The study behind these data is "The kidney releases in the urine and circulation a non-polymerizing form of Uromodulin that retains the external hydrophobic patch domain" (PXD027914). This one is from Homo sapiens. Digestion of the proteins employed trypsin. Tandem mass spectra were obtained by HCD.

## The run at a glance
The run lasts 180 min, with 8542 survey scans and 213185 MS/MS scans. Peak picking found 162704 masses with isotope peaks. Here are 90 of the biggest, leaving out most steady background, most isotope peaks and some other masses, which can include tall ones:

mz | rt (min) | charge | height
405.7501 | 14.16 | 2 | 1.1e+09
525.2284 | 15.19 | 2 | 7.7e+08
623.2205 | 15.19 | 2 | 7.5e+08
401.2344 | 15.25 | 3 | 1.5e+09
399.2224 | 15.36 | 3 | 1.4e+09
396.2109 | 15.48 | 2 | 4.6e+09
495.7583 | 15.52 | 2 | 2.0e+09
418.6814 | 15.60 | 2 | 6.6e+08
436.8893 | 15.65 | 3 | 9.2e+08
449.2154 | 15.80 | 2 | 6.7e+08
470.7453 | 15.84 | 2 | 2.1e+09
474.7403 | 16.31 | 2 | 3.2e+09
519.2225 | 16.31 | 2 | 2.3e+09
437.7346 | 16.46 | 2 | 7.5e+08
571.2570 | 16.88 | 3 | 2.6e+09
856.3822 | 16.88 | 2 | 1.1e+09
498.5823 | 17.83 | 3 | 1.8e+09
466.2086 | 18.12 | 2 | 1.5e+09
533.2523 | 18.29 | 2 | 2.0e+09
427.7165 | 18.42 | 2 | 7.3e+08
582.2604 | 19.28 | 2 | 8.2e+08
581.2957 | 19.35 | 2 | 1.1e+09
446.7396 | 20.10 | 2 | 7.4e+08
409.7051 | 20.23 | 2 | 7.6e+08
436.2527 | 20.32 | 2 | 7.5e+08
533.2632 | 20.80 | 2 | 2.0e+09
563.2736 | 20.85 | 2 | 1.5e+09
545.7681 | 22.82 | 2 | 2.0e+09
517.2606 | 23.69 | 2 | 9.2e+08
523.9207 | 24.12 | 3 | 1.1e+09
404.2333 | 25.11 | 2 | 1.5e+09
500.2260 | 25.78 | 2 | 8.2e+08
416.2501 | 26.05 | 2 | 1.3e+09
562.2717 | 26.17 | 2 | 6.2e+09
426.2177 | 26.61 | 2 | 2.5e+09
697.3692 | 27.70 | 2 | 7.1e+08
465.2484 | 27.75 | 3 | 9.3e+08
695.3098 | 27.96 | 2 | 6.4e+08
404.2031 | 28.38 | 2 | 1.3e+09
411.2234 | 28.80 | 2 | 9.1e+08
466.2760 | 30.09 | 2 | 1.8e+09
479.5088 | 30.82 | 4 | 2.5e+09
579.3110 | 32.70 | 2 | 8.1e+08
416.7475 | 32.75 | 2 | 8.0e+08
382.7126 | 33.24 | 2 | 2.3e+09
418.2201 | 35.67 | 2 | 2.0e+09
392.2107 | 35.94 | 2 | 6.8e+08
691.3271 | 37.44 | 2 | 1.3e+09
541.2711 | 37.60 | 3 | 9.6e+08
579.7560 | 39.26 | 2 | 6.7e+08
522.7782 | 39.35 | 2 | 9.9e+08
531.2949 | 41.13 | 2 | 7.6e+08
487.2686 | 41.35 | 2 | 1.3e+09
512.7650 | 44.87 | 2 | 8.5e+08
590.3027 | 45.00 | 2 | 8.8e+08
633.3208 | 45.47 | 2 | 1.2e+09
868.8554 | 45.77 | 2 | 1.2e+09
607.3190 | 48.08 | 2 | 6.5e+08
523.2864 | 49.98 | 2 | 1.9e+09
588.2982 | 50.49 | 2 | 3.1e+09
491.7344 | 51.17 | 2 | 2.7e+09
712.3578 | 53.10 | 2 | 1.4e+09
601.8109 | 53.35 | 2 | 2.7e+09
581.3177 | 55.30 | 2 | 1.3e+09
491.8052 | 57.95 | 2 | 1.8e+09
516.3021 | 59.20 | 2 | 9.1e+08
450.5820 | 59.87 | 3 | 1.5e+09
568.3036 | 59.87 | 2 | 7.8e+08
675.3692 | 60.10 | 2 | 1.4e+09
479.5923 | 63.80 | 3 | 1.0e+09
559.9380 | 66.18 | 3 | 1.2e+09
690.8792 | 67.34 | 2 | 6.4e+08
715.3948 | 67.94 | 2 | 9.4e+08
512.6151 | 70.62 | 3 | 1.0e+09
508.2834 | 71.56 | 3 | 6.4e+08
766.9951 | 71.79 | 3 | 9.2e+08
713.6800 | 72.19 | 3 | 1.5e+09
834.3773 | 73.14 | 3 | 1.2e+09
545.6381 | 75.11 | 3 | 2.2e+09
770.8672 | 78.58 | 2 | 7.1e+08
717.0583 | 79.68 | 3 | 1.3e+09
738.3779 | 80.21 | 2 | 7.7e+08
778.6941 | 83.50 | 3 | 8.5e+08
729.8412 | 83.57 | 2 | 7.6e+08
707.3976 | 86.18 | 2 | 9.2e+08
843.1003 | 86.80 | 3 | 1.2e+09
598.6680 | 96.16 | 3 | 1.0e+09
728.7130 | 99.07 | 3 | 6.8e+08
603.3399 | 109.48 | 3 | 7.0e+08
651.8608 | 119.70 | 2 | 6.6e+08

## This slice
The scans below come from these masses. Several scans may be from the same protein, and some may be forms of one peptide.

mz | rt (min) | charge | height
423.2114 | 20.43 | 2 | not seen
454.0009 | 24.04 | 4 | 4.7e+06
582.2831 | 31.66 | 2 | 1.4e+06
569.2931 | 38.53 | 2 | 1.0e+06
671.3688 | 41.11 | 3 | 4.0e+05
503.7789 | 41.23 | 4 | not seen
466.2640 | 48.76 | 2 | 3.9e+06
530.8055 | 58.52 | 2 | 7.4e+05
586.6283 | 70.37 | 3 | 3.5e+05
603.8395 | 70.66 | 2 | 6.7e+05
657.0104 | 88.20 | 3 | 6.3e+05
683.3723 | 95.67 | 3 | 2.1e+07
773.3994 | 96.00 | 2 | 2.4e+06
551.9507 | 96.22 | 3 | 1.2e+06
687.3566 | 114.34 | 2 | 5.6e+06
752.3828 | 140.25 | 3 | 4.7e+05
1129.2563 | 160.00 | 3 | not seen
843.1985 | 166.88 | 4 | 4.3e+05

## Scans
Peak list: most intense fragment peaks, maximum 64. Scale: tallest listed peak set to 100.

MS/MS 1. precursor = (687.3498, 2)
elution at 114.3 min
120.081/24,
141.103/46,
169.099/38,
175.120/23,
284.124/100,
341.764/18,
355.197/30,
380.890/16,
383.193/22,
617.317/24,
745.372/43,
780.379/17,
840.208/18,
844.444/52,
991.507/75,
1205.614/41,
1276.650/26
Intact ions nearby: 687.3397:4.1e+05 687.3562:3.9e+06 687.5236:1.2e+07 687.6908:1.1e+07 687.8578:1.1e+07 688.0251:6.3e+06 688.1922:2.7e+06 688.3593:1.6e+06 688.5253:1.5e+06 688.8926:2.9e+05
Candidate: PADVFVQWQQR (very strong, 99%)
Peak annotations: 284.12: b3 | 991.51: y7 | 844.44: y6 | 141.10: a2 | 745.37: y5 | 1205.61: y9 | 169.10: b2 | 355.20: a4 | 1276.65: y10 | 617.32: y4 | 120.08: Imm-F | 175.12: y1 | 383.19: b4

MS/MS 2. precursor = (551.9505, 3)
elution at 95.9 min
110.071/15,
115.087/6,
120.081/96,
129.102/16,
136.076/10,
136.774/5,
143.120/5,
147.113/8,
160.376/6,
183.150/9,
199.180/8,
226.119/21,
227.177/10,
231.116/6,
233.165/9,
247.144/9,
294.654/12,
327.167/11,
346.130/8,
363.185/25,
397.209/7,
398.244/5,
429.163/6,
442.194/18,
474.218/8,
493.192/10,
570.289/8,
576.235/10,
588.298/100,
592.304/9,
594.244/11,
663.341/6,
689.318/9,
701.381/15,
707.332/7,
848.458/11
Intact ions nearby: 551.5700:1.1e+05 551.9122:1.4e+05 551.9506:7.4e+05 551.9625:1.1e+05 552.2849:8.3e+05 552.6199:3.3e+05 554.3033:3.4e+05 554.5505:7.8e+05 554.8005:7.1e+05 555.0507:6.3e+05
Candidate: FTEDTIVFLPQTDK (very strong, 99%)
Peak annotations: 588.30: y5 | 120.08: Imm-F | 363.19: y3 | 226.12: internal PQ | 442.19: internal PQTD | 129.10: y1-H2O | 701.38: y6 | 294.65: y5++ | 327.17: internal PQT | 848.46: y7 | 594.24: b5 | 576.24: b5-H2O | 493.19: b4 | 689.32: b6-H2O | 247.14: internal VF | 570.29: y5-H2O | 147.11: y1 | 474.22: y4-NH3 | 707.33: b6 | 231.12: b2-H2O

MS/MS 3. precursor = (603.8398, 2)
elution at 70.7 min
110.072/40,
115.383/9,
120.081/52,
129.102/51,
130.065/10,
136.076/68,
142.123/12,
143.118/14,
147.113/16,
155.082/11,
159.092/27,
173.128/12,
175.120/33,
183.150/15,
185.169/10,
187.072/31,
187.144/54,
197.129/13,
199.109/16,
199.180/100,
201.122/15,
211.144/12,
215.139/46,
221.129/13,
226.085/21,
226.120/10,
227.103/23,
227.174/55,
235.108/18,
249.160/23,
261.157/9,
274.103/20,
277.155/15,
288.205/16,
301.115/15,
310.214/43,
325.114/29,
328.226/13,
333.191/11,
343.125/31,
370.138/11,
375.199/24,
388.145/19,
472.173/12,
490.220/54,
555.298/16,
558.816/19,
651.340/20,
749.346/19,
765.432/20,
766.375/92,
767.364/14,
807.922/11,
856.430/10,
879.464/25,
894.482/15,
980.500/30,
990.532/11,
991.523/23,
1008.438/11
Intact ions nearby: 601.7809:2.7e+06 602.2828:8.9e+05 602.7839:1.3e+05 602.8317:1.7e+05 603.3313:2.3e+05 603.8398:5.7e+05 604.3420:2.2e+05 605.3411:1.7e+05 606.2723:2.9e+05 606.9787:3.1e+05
Candidate: LLTLYLDNNK (very strong, 99%)
Peak annotations: 199.18: a2 | 766.38: y6 | 136.08: Imm-Y | 227.17: b2 | 490.22: y4 | 129.10: y1-H2O | 310.21: b3-H2O | 980.50: y8 | 879.46: y7 | 375.20: y3 | 749.35: y6-NH3 | 147.11: y1 | 328.23: b3 | 261.16: y2

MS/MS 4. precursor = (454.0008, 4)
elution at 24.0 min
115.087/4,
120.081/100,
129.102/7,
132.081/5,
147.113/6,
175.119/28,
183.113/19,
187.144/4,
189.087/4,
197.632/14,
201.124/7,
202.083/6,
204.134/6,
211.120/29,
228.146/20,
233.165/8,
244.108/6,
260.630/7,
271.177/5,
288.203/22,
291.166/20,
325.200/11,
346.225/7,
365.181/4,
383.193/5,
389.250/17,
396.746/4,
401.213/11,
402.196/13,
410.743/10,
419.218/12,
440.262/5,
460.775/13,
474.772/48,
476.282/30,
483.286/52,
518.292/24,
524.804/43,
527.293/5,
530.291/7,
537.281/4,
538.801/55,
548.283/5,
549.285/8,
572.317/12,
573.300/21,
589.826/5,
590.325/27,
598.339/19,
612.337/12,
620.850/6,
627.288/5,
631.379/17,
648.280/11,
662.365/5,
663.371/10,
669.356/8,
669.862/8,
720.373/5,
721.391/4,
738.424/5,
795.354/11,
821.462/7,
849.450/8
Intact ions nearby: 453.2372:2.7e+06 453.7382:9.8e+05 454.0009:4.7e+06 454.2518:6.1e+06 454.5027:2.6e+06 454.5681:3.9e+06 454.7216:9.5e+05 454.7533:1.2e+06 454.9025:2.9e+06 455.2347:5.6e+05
Candidate: ARPPLREQQFNSTIR (very strong, 99%)
Peak annotations: 120.08: Imm-F | 538.80: b9++ | 474.77: b8++ | 476.28: y4 | 211.12: b2-NH3 | 175.12: y1 | 590.33: y5 | 288.20: y2 | 573.30: y5-NH3 | 228.15: b2 | 389.25: y3 | 612.34: b10++ | 572.32: y5-H2O | 325.20: b3 | 410.74: b7++ | 669.86: b11++ isotope | 669.36: b11++ | 346.23: b6++ | 530.29: b9-NH3++ | 202.08: internal NS | 271.18: y2-NH3 | 720.37: y6-NH3 | 527.29: internal LREQ | 189.09: internal ST

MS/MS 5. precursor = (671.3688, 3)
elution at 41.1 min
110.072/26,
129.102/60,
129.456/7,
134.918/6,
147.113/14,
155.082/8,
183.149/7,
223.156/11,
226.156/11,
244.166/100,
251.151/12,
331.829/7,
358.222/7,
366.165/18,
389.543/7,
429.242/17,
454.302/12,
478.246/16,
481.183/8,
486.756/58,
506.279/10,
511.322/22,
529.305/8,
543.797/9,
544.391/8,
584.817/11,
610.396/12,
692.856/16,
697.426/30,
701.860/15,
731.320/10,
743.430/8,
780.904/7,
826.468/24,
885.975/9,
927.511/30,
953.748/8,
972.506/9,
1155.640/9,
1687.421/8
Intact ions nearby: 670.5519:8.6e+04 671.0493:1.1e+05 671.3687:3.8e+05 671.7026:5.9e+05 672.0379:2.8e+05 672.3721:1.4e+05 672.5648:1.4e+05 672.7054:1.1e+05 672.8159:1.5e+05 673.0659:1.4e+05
Candidate: KLHINHNN(deam)LTESVGPLPK (strong, 95%)
Peak annotations: 244.17: y2 | 129.10: y1-H2O | 486.76: b8++ | 697.43: y7 | 927.51: y9 | 110.07: Imm-H | 826.47: y8 | 511.32: y5 | 429.24: b7++ | 478.25: b8-NH3++ | 692.86: b12-H2O++ | 701.86: b12++ | 147.11: y1 | 454.30: y4 | 610.40: y6 | 251.15: internal LH | 226.16: y2-H2O | 223.16: internal LH-CO | 584.82: b10-H2O++ | 972.51: b8 | 1155.64: y11 | 885.98: y16++ | 155.08: internal GP | 481.18: internal NHNN(deam) | 743.43: b6

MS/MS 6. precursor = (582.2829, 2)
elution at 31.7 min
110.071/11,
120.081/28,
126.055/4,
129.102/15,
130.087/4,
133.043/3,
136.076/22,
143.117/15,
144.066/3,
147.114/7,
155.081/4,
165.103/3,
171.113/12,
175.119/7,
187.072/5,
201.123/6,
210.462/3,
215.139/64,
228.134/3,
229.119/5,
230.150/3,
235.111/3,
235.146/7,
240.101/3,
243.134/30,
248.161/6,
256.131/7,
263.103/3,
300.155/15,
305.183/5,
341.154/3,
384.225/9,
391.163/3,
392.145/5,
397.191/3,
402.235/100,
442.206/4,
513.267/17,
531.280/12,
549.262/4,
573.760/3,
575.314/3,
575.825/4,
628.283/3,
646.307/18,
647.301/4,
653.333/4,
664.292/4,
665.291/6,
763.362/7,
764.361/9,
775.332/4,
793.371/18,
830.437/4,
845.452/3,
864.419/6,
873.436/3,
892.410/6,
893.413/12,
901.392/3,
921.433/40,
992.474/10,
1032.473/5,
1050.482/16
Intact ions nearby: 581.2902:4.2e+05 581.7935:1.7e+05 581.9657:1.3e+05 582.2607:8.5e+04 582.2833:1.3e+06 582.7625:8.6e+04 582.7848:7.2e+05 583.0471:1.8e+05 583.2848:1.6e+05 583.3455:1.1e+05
Candidate: IEGAFDEPGTK (very strong, 99%)
Peak annotations: 402.24: y4 | 215.14: a2 | 921.43: y9 | 243.13: b2 | 120.08: Imm-F | 793.37: y7 | 646.31: y6 | 513.27: y5-H2O | 1050.48: y10 | 129.10: y1-H2O | 300.16: b3 | 531.28: y5 | 384.23: y4-H2O | 147.11: y1 | 256.13: internal PGT | 248.16: y2 | 864.42: y8 | 305.18: y3 | 392.15: internal FDE | 1032.47: y10-H2O | 187.07: internal EG | 155.08: internal PG | 130.09: y1-NH3 | 230.15: y2-H2O | 235.11: internal FD-CO | 263.10: internal FD | 397.19: y7++ | 391.16: internal GAFD

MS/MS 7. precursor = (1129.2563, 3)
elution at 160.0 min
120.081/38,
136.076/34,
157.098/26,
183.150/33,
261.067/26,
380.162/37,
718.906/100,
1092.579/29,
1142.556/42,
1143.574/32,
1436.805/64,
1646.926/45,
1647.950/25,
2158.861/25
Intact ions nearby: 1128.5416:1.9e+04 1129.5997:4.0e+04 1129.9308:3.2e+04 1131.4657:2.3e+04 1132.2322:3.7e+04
Candidate: VASVDM(ox)GPQQLPDGQSLPIPPVILAELGSDPTK (weak, 60%)
Peak annotations: 718.91: y14++ | 1436.81: y14 | 1646.93: y16 | 1142.56: b11

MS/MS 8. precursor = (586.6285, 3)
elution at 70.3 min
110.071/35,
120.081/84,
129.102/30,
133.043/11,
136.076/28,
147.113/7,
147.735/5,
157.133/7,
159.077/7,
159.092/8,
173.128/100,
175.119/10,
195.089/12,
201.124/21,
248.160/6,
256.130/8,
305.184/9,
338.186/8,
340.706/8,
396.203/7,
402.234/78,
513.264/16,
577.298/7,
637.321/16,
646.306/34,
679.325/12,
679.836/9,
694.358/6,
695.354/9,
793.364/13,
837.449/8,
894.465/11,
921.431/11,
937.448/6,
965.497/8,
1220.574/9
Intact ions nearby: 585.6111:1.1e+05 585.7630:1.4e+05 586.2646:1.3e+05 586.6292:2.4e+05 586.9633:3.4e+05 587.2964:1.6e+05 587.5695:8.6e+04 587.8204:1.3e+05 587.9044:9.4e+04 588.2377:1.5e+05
Relative to scan 6, this peptide measures about 594.31 Da heavier. Recurring here: that scan's y1, y2, y3, y4, y6, y7 and y9. Moved by the same mass: scan 6's b2 to 837.45 (b8 here), b3 to 894.47 (b9 here).
Candidate: SLSIHGIEGAFDEPGTK (very strong, 99%)
Peak annotations: 173.13: a2 | 120.08: Imm-F | 402.23: y4 | 110.07: Imm-H | 646.31: y6 | 129.10: y1-H2O | 201.12: b2 | 513.26: y5-H2O | 793.36: y7 | 195.09: internal HG | 679.33: y13++ | 894.47: b9 | 921.43: y9 | 1220.57: y12 | 305.18: y3 | 256.13: internal PGT | 965.50: b10 | 837.45: b8 | 147.11: y1 | 159.08: internal GT | 248.16: y2

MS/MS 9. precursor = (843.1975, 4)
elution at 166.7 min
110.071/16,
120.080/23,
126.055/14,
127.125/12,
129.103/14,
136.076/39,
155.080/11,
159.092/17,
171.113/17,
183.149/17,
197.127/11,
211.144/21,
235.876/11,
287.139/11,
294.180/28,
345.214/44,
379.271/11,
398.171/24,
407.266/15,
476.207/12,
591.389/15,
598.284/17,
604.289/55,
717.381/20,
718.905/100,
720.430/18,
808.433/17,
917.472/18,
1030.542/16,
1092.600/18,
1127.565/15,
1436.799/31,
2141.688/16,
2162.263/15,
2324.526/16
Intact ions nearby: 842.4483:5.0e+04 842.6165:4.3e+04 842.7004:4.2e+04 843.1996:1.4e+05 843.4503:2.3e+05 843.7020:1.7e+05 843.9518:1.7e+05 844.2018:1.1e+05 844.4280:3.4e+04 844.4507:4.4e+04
Candidate: VASVDMGPQQLPDGQSLPIPPVILAELGSDPTK (weak, 60%)
Peak annotations: 718.91: y14++ | 604.29: y6 | 345.21: y3 | 1436.80: y14 | 294.18: internal PPV | 398.17: internal PDGQ | 717.38: y7 | 598.28: internal PDGQSL | 171.11: b2 | 1030.54: y10 | 591.39: internal PPVILA | 407.27: internal IPPV | 129.10: y1-H2O

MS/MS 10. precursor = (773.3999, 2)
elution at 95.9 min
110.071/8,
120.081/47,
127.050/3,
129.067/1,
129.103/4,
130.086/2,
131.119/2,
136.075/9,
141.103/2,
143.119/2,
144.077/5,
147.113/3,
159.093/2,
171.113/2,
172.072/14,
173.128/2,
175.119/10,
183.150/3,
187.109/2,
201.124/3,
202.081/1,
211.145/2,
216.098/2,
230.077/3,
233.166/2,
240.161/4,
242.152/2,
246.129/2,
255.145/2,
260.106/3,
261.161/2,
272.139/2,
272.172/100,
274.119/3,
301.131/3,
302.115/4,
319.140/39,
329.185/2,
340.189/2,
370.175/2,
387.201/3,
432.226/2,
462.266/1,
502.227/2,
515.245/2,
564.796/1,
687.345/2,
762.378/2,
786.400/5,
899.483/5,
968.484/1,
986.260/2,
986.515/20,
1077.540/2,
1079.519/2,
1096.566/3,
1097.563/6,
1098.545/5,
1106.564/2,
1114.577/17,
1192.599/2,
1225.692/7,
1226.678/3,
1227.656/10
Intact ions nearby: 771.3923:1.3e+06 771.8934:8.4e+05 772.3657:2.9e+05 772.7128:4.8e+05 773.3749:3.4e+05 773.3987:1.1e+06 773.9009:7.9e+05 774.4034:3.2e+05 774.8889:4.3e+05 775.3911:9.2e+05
Candidate: no reliable match

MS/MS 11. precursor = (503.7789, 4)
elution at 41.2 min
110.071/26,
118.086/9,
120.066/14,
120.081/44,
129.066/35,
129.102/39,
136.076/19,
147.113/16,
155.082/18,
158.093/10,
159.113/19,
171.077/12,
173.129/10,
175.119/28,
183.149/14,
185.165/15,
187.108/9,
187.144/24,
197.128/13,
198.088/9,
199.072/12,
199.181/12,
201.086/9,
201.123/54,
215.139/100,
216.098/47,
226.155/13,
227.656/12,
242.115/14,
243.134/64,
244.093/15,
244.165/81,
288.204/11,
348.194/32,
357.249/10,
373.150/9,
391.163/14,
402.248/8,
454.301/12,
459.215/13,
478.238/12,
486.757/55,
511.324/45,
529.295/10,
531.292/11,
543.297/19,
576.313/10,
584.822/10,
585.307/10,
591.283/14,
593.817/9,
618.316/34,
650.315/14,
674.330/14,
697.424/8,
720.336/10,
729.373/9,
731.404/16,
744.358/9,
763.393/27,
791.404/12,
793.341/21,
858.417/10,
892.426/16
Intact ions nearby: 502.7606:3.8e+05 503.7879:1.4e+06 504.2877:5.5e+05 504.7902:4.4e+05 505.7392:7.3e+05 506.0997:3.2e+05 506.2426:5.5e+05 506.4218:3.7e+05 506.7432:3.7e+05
Candidate: KLHIN(deam)HNNLTESVGPLPK (very weak, 35%) or KLHINHNN(deam)LTESVGPLPK (very weak, 35%) or KLHINHN(deam)NLTESVGPLPK (very weak, 25%)
The peaks do not settle the modification site.
Peak annotations under the best match: 244.17: y2 | 486.76: b8++ | 511.32: y5 | 129.10: y1-H2O | 110.07: Imm-H | 543.30: b9++ | 147.11: y1 | 226.16: y2-H2O | 454.30: y4 | 478.24: b8-NH3++ | 227.66: y4++ | 585.31: b10-NH3++ | 357.25: y3 | 593.82: b10++ | 697.42: y7

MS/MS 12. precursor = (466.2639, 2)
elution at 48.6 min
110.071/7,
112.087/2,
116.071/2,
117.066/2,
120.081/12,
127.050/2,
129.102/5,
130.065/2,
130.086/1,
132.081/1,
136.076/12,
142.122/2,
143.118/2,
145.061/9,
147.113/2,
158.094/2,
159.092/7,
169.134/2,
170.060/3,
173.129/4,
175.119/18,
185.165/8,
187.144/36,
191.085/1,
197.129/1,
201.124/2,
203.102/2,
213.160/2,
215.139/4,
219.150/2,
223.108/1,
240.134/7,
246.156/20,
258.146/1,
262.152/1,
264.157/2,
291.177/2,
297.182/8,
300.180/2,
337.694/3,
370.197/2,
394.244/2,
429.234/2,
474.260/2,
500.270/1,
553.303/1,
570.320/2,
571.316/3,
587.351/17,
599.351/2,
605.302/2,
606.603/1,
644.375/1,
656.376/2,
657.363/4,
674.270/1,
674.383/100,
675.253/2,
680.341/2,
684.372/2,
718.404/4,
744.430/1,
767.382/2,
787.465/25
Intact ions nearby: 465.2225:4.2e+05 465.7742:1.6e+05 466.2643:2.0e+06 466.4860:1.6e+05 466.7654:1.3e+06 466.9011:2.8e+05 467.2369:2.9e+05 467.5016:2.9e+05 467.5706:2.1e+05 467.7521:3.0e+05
Candidate: EKIEREK (weak, 60%)
Peak annotations: 674.38: y5 | 240.13: b2-H2O | 129.10: y1-H2O | 657.36: y5-NH3 | 337.69: y5++ | 147.11: y1 | 656.38: b5 | 112.09: Imm-R-NH3 | 258.15: b2 | 500.27: b4 | 130.09: y1-NH3

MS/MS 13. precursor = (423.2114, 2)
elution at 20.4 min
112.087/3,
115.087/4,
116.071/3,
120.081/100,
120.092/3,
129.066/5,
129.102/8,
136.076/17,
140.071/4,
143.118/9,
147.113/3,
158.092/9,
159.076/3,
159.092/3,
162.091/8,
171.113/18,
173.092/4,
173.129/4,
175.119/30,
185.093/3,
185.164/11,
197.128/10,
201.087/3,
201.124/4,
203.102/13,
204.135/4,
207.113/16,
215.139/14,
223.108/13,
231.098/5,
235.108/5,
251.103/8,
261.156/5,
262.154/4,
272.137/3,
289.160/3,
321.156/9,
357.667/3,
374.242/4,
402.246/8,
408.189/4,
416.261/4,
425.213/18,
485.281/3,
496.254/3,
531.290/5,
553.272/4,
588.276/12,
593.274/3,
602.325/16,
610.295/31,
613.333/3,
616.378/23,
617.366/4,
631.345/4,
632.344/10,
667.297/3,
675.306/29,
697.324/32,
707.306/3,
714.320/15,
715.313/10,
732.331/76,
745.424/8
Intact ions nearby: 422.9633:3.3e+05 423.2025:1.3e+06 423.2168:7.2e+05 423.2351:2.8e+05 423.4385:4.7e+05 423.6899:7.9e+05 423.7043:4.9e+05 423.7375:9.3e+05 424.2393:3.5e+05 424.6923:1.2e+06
Candidate: LGSYSYR (very strong, 99%)
Peak annotations: 732.33: y6 | 175.12: y1 | 675.31: y5 | 171.11: b2 | 425.21: y3 | 136.08: Imm-Y | 714.32: y6-H2O | 588.28: y4 | 321.16: y2-NH3 | 158.09: y1-NH3 | 143.12: a2 | 408.19: y3-NH3 | 112.09: Imm-R-NH3 | 357.67: y6-H2O++

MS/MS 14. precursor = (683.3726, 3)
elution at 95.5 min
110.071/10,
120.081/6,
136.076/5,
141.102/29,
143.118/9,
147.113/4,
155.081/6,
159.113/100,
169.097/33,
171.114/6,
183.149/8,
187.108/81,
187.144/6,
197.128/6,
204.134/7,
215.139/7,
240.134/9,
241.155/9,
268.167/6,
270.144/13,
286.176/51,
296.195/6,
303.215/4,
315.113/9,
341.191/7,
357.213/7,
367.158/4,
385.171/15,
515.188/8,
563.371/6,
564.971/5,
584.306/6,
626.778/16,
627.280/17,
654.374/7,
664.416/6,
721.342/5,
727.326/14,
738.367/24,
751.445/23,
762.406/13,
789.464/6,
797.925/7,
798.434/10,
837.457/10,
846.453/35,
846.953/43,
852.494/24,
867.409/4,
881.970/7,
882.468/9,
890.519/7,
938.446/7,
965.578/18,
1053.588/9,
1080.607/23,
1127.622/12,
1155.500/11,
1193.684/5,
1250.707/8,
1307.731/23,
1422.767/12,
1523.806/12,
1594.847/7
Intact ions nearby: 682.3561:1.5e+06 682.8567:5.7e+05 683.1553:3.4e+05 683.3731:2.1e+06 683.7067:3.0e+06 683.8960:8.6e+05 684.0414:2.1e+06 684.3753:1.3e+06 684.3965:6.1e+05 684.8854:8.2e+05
Candidate: SVVAPATDGGLN(deam)LTSTFLRK (very strong, 99%)
Peak annotations: 159.11: a2 | 187.11: b2 | 286.18: b3 | 846.95: y16++ isotope | 846.45: y16++ | 169.10: b2-H2O | 852.49: y7 | 1307.73: y12 | 751.45: y6 | 1080.61: y9 | 965.58: y8 | 385.17: internal PATD | 762.41: y14++ | 270.14: internal PAT | 1422.77: y13 | 1523.81: y14 | 798.43: y15++ isotope | 240.13: internal APA | 143.12: internal VA-CO | 882.47: y17++ isotope | 1250.71: y11 | 357.21: b4 | 881.97: y17++ | 654.37: y12++ | 797.93: y15++ | 215.14: internal LT | 1594.85: y15 | 664.42: y5 | 187.14: internal LT-CO | 171.11: internal VA | 268.17: b3-H2O | 120.08: Imm-F | 563.37: y4 | 197.13: internal LT-H2O | 1193.68: y10 | 303.22: y2 | 147.11: y1

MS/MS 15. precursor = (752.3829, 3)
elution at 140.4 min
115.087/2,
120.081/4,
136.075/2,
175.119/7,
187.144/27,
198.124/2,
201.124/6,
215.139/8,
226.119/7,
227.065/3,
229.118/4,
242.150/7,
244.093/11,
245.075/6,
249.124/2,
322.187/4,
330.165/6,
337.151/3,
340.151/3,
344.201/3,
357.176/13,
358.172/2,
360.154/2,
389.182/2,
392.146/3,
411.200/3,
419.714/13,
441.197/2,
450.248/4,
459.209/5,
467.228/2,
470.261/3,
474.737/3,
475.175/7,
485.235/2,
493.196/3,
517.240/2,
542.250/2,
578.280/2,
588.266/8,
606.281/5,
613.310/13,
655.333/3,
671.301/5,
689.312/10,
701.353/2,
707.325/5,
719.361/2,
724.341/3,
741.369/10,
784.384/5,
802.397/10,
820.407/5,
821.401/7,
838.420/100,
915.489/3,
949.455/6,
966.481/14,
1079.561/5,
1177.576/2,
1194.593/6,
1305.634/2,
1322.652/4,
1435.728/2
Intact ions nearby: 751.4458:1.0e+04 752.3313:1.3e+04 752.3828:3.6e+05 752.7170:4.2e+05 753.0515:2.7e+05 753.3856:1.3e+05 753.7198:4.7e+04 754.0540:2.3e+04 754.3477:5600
Candidate: TLDEFTIIQN(deam)LQPQYQFR (very strong, 98%)
Peak annotations: 838.42: y6 | 187.14: a2 | 966.48: y7 | 613.31: y4 | 357.18: internal IQN(deam) | 419.71: y6++ | 244.09: internal QN(deam) | 802.40: b7-H2O | 689.31: b6-H2O | 741.37: y5 | 588.27: b5-H2O | 215.14: b2 | 226.12: internal QP | 175.12: y1 | 242.15: internal IQ | 821.40: y6-NH3 | 201.12: internal LD-CO | 949.46: y7-NH3 | 245.08: internal DE | 330.17: b3 | 1194.59: y9 | 707.33: b6 | 606.28: b5 | 1079.56: y8 | 820.41: b7 | 459.21: b4 | 1322.65: y10 | 120.08: Imm-F | 322.19: y2 | 229.12: internal LD | 450.25: y3 | 392.15: internal DEF | 411.20: y6-NH3++ | 724.34: y5-NH3 | 470.26: internal IIQN(deam) | 493.20: internal DEFT | 915.49: b8-H2O | 227.07: internal DE-H2O | 389.18: internal PQY | 198.12: internal QP-CO | 578.28: a5 | 1305.63: y10-NH3 | 517.24: internal QPQY | 249.12: internal FT | 1177.58: y9-NH3 | 485.24: internal QN(deam)LQ | 136.08: Imm-Y | 1435.73: y11 | 441.20: b4-H2O

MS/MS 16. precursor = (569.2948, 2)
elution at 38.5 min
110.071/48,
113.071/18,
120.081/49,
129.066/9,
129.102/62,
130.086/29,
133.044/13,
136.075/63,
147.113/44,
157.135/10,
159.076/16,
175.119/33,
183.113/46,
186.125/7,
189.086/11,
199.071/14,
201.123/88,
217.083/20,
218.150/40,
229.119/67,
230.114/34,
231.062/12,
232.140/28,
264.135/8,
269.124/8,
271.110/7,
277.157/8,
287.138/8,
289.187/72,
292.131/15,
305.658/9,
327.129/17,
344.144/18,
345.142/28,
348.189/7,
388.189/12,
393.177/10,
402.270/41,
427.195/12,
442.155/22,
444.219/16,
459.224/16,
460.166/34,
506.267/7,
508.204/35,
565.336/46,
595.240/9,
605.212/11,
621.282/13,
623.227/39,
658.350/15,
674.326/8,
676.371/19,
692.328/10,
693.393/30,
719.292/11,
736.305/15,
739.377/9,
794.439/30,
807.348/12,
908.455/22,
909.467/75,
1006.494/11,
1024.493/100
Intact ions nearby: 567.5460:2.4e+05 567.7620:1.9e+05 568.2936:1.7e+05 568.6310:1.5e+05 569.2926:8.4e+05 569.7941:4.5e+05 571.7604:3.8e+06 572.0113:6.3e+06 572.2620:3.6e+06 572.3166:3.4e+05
Candidate: IDDTQYLAAK (very strong, 99%)
Peak annotations: 1024.49: y9 | 201.12: a2 | 909.47: y8 | 289.19: y3 | 229.12: b2 | 136.08: Imm-Y | 129.10: y1-H2O | 565.34: y5 | 147.11: y1 | 402.27: y4 | 218.15: y2 | 508.20: internal DTQY | 230.11: internal TQ | 460.17: internal DDTQ | 794.44: y7 | 693.39: y6 | 130.09: y1-NH3 | 345.14: internal DTQ | 217.08: internal DT | 676.37: y6-NH3 | 344.14: b3 | 327.13: internal DTQ-H2O | 292.13: internal QY | 199.07: internal DT-H2O | 231.06: internal DD | 189.09: internal DT-CO | 1006.49: y9-H2O | 719.29: b6-NH3 | 393.18: internal TQY | 264.14: internal QY-CO | 348.19: internal YLA

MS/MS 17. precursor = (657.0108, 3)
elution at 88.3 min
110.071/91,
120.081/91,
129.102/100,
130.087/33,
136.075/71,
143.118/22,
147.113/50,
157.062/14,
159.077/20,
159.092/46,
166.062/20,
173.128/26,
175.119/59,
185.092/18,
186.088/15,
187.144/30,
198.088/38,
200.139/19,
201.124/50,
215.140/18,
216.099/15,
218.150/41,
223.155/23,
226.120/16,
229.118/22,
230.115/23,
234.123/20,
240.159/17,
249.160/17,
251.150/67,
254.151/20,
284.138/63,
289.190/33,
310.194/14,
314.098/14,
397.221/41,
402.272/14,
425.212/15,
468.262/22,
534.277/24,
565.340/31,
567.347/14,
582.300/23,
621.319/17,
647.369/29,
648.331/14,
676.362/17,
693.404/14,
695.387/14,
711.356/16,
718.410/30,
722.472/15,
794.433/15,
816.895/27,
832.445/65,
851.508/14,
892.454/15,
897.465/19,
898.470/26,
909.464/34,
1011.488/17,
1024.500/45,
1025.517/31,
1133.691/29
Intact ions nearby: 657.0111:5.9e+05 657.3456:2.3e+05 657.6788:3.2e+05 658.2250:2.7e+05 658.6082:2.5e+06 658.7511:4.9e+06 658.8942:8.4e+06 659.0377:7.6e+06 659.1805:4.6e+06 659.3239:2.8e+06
Against scan 16, the neutral mass is about 831.44 Da heavier. The peaks in common include that scan's y2, y3, y4, y5, y6, y7, y8 and y9.
Candidate: LHPWIANIDDTQYLAAK (very strong, 99%)
Peak annotations: 129.10: y1-H2O | 110.07: Imm-H | 136.08: Imm-Y | 251.15: b2 | 832.45: b7 | 284.14: internal PW | 147.11: y1 | 201.12: y2-NH3 | 159.09: Imm-W | 1024.50: y9 | 218.15: y2 | 397.22: internal PWI | 909.46: y8 | 130.09: y1-NH3 | 289.19: y3 | 565.34: y5 | 718.41: b6 | 647.37: b5 | 534.28: b4 | 223.16: a2 | 230.12: internal TQ | 468.26: internal PWIA | 229.12: internal ID | 200.14: y2-H2O | 676.36: y6-NH3 | 892.45: y8-NH3 | 186.09: internal AN | 794.43: y7 | 695.39: internal PWIANI | 693.40: y6 | 402.27: y4

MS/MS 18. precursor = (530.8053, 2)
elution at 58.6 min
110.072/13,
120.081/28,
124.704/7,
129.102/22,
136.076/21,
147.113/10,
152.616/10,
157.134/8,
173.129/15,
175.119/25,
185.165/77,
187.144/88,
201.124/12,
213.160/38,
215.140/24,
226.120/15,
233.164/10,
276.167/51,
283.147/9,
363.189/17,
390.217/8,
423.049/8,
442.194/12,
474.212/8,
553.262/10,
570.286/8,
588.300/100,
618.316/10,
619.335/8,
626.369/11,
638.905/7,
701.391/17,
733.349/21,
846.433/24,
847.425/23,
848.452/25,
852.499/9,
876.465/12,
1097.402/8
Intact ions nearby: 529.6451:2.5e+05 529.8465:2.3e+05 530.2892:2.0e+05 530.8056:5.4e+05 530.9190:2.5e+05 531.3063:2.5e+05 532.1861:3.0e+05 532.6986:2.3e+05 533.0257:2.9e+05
Compared with scan 2, the neutral mass is about 593.23 Da lighter. The peaks in common include that scan's y1, y3, y5, y6 and y7.
Candidate: IVFLPQTDK (very strong, 99%)
Peak annotations: 588.30: y5 | 185.17: a2 | 213.16: b2 | 120.08: Imm-F | 848.45: y7 | 129.10: y1-H2O | 701.39: y6 | 363.19: y3 | 442.19: internal PQTD | 147.11: y1 | 570.29: y5-H2O

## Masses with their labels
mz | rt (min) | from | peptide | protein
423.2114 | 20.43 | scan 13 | LGSYSYR | PTGDS
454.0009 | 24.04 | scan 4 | ARPPLREQQFNSTIR | -
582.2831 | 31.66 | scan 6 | IEGAFDEPGTK | CNDP1
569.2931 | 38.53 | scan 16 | IDDTQYLAAK | CNDP1
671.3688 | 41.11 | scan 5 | KLHINHNN(deam)LTESVGPLPK | LUM
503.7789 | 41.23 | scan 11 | KLHIN(deam)HNNLTESVGPLPK (site uncertain) | LUM
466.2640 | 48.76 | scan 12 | EKIEREK (uncertain) | -
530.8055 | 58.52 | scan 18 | IVFLPQTDK | PTGDS
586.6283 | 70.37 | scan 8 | SLSIHGIEGAFDEPGTK | CNDP1
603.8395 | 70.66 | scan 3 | LLTLYLDNNK | LUM
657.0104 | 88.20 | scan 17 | LHPWIANIDDTQYLAAK | CNDP1
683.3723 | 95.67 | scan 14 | SVVAPATDGGLN(deam)LTSTFLRK | PTGDS
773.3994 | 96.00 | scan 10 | unassigned | -
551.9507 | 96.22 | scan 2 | FTEDTIVFLPQTDK | PTGDS
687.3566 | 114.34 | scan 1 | PADVFVQWQQR | -
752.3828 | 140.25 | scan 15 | TLDEFTIIQN(deam)LQPQYQFR | C1R
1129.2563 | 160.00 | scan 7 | VASVDM(ox)GPQQLPDGQSLPIPPVILAELGSDPTK (uncertain) | CNDP1, if the peptide is right
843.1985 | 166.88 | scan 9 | VASVDMGPQQLPDGQSLPIPPVILAELGSDPTK (uncertain) | CNDP1, if the peptide is right

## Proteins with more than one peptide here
- Scans 2, 13, 14 and 18: 4 peptides of Prostaglandin-H2 D-isomerase (PTGDS, P41222). These scans cover residues 67-86, 102-108 and 172-185 of its 190 residues.
- Scans 3, 5 and 11: 2 peptides of Lumican (LUM, P51884). These scans cover residues 120-137 and 207-216 of its 338 residues.
- Scans 6, 8, 16 and 17: 4 peptides of Beta-Ala-His dipeptidase (CNDP1, Q96KN2). These scans cover residues 346-362 and 415-431 of its 507 residues. Scans 7 and 9 may belong here too.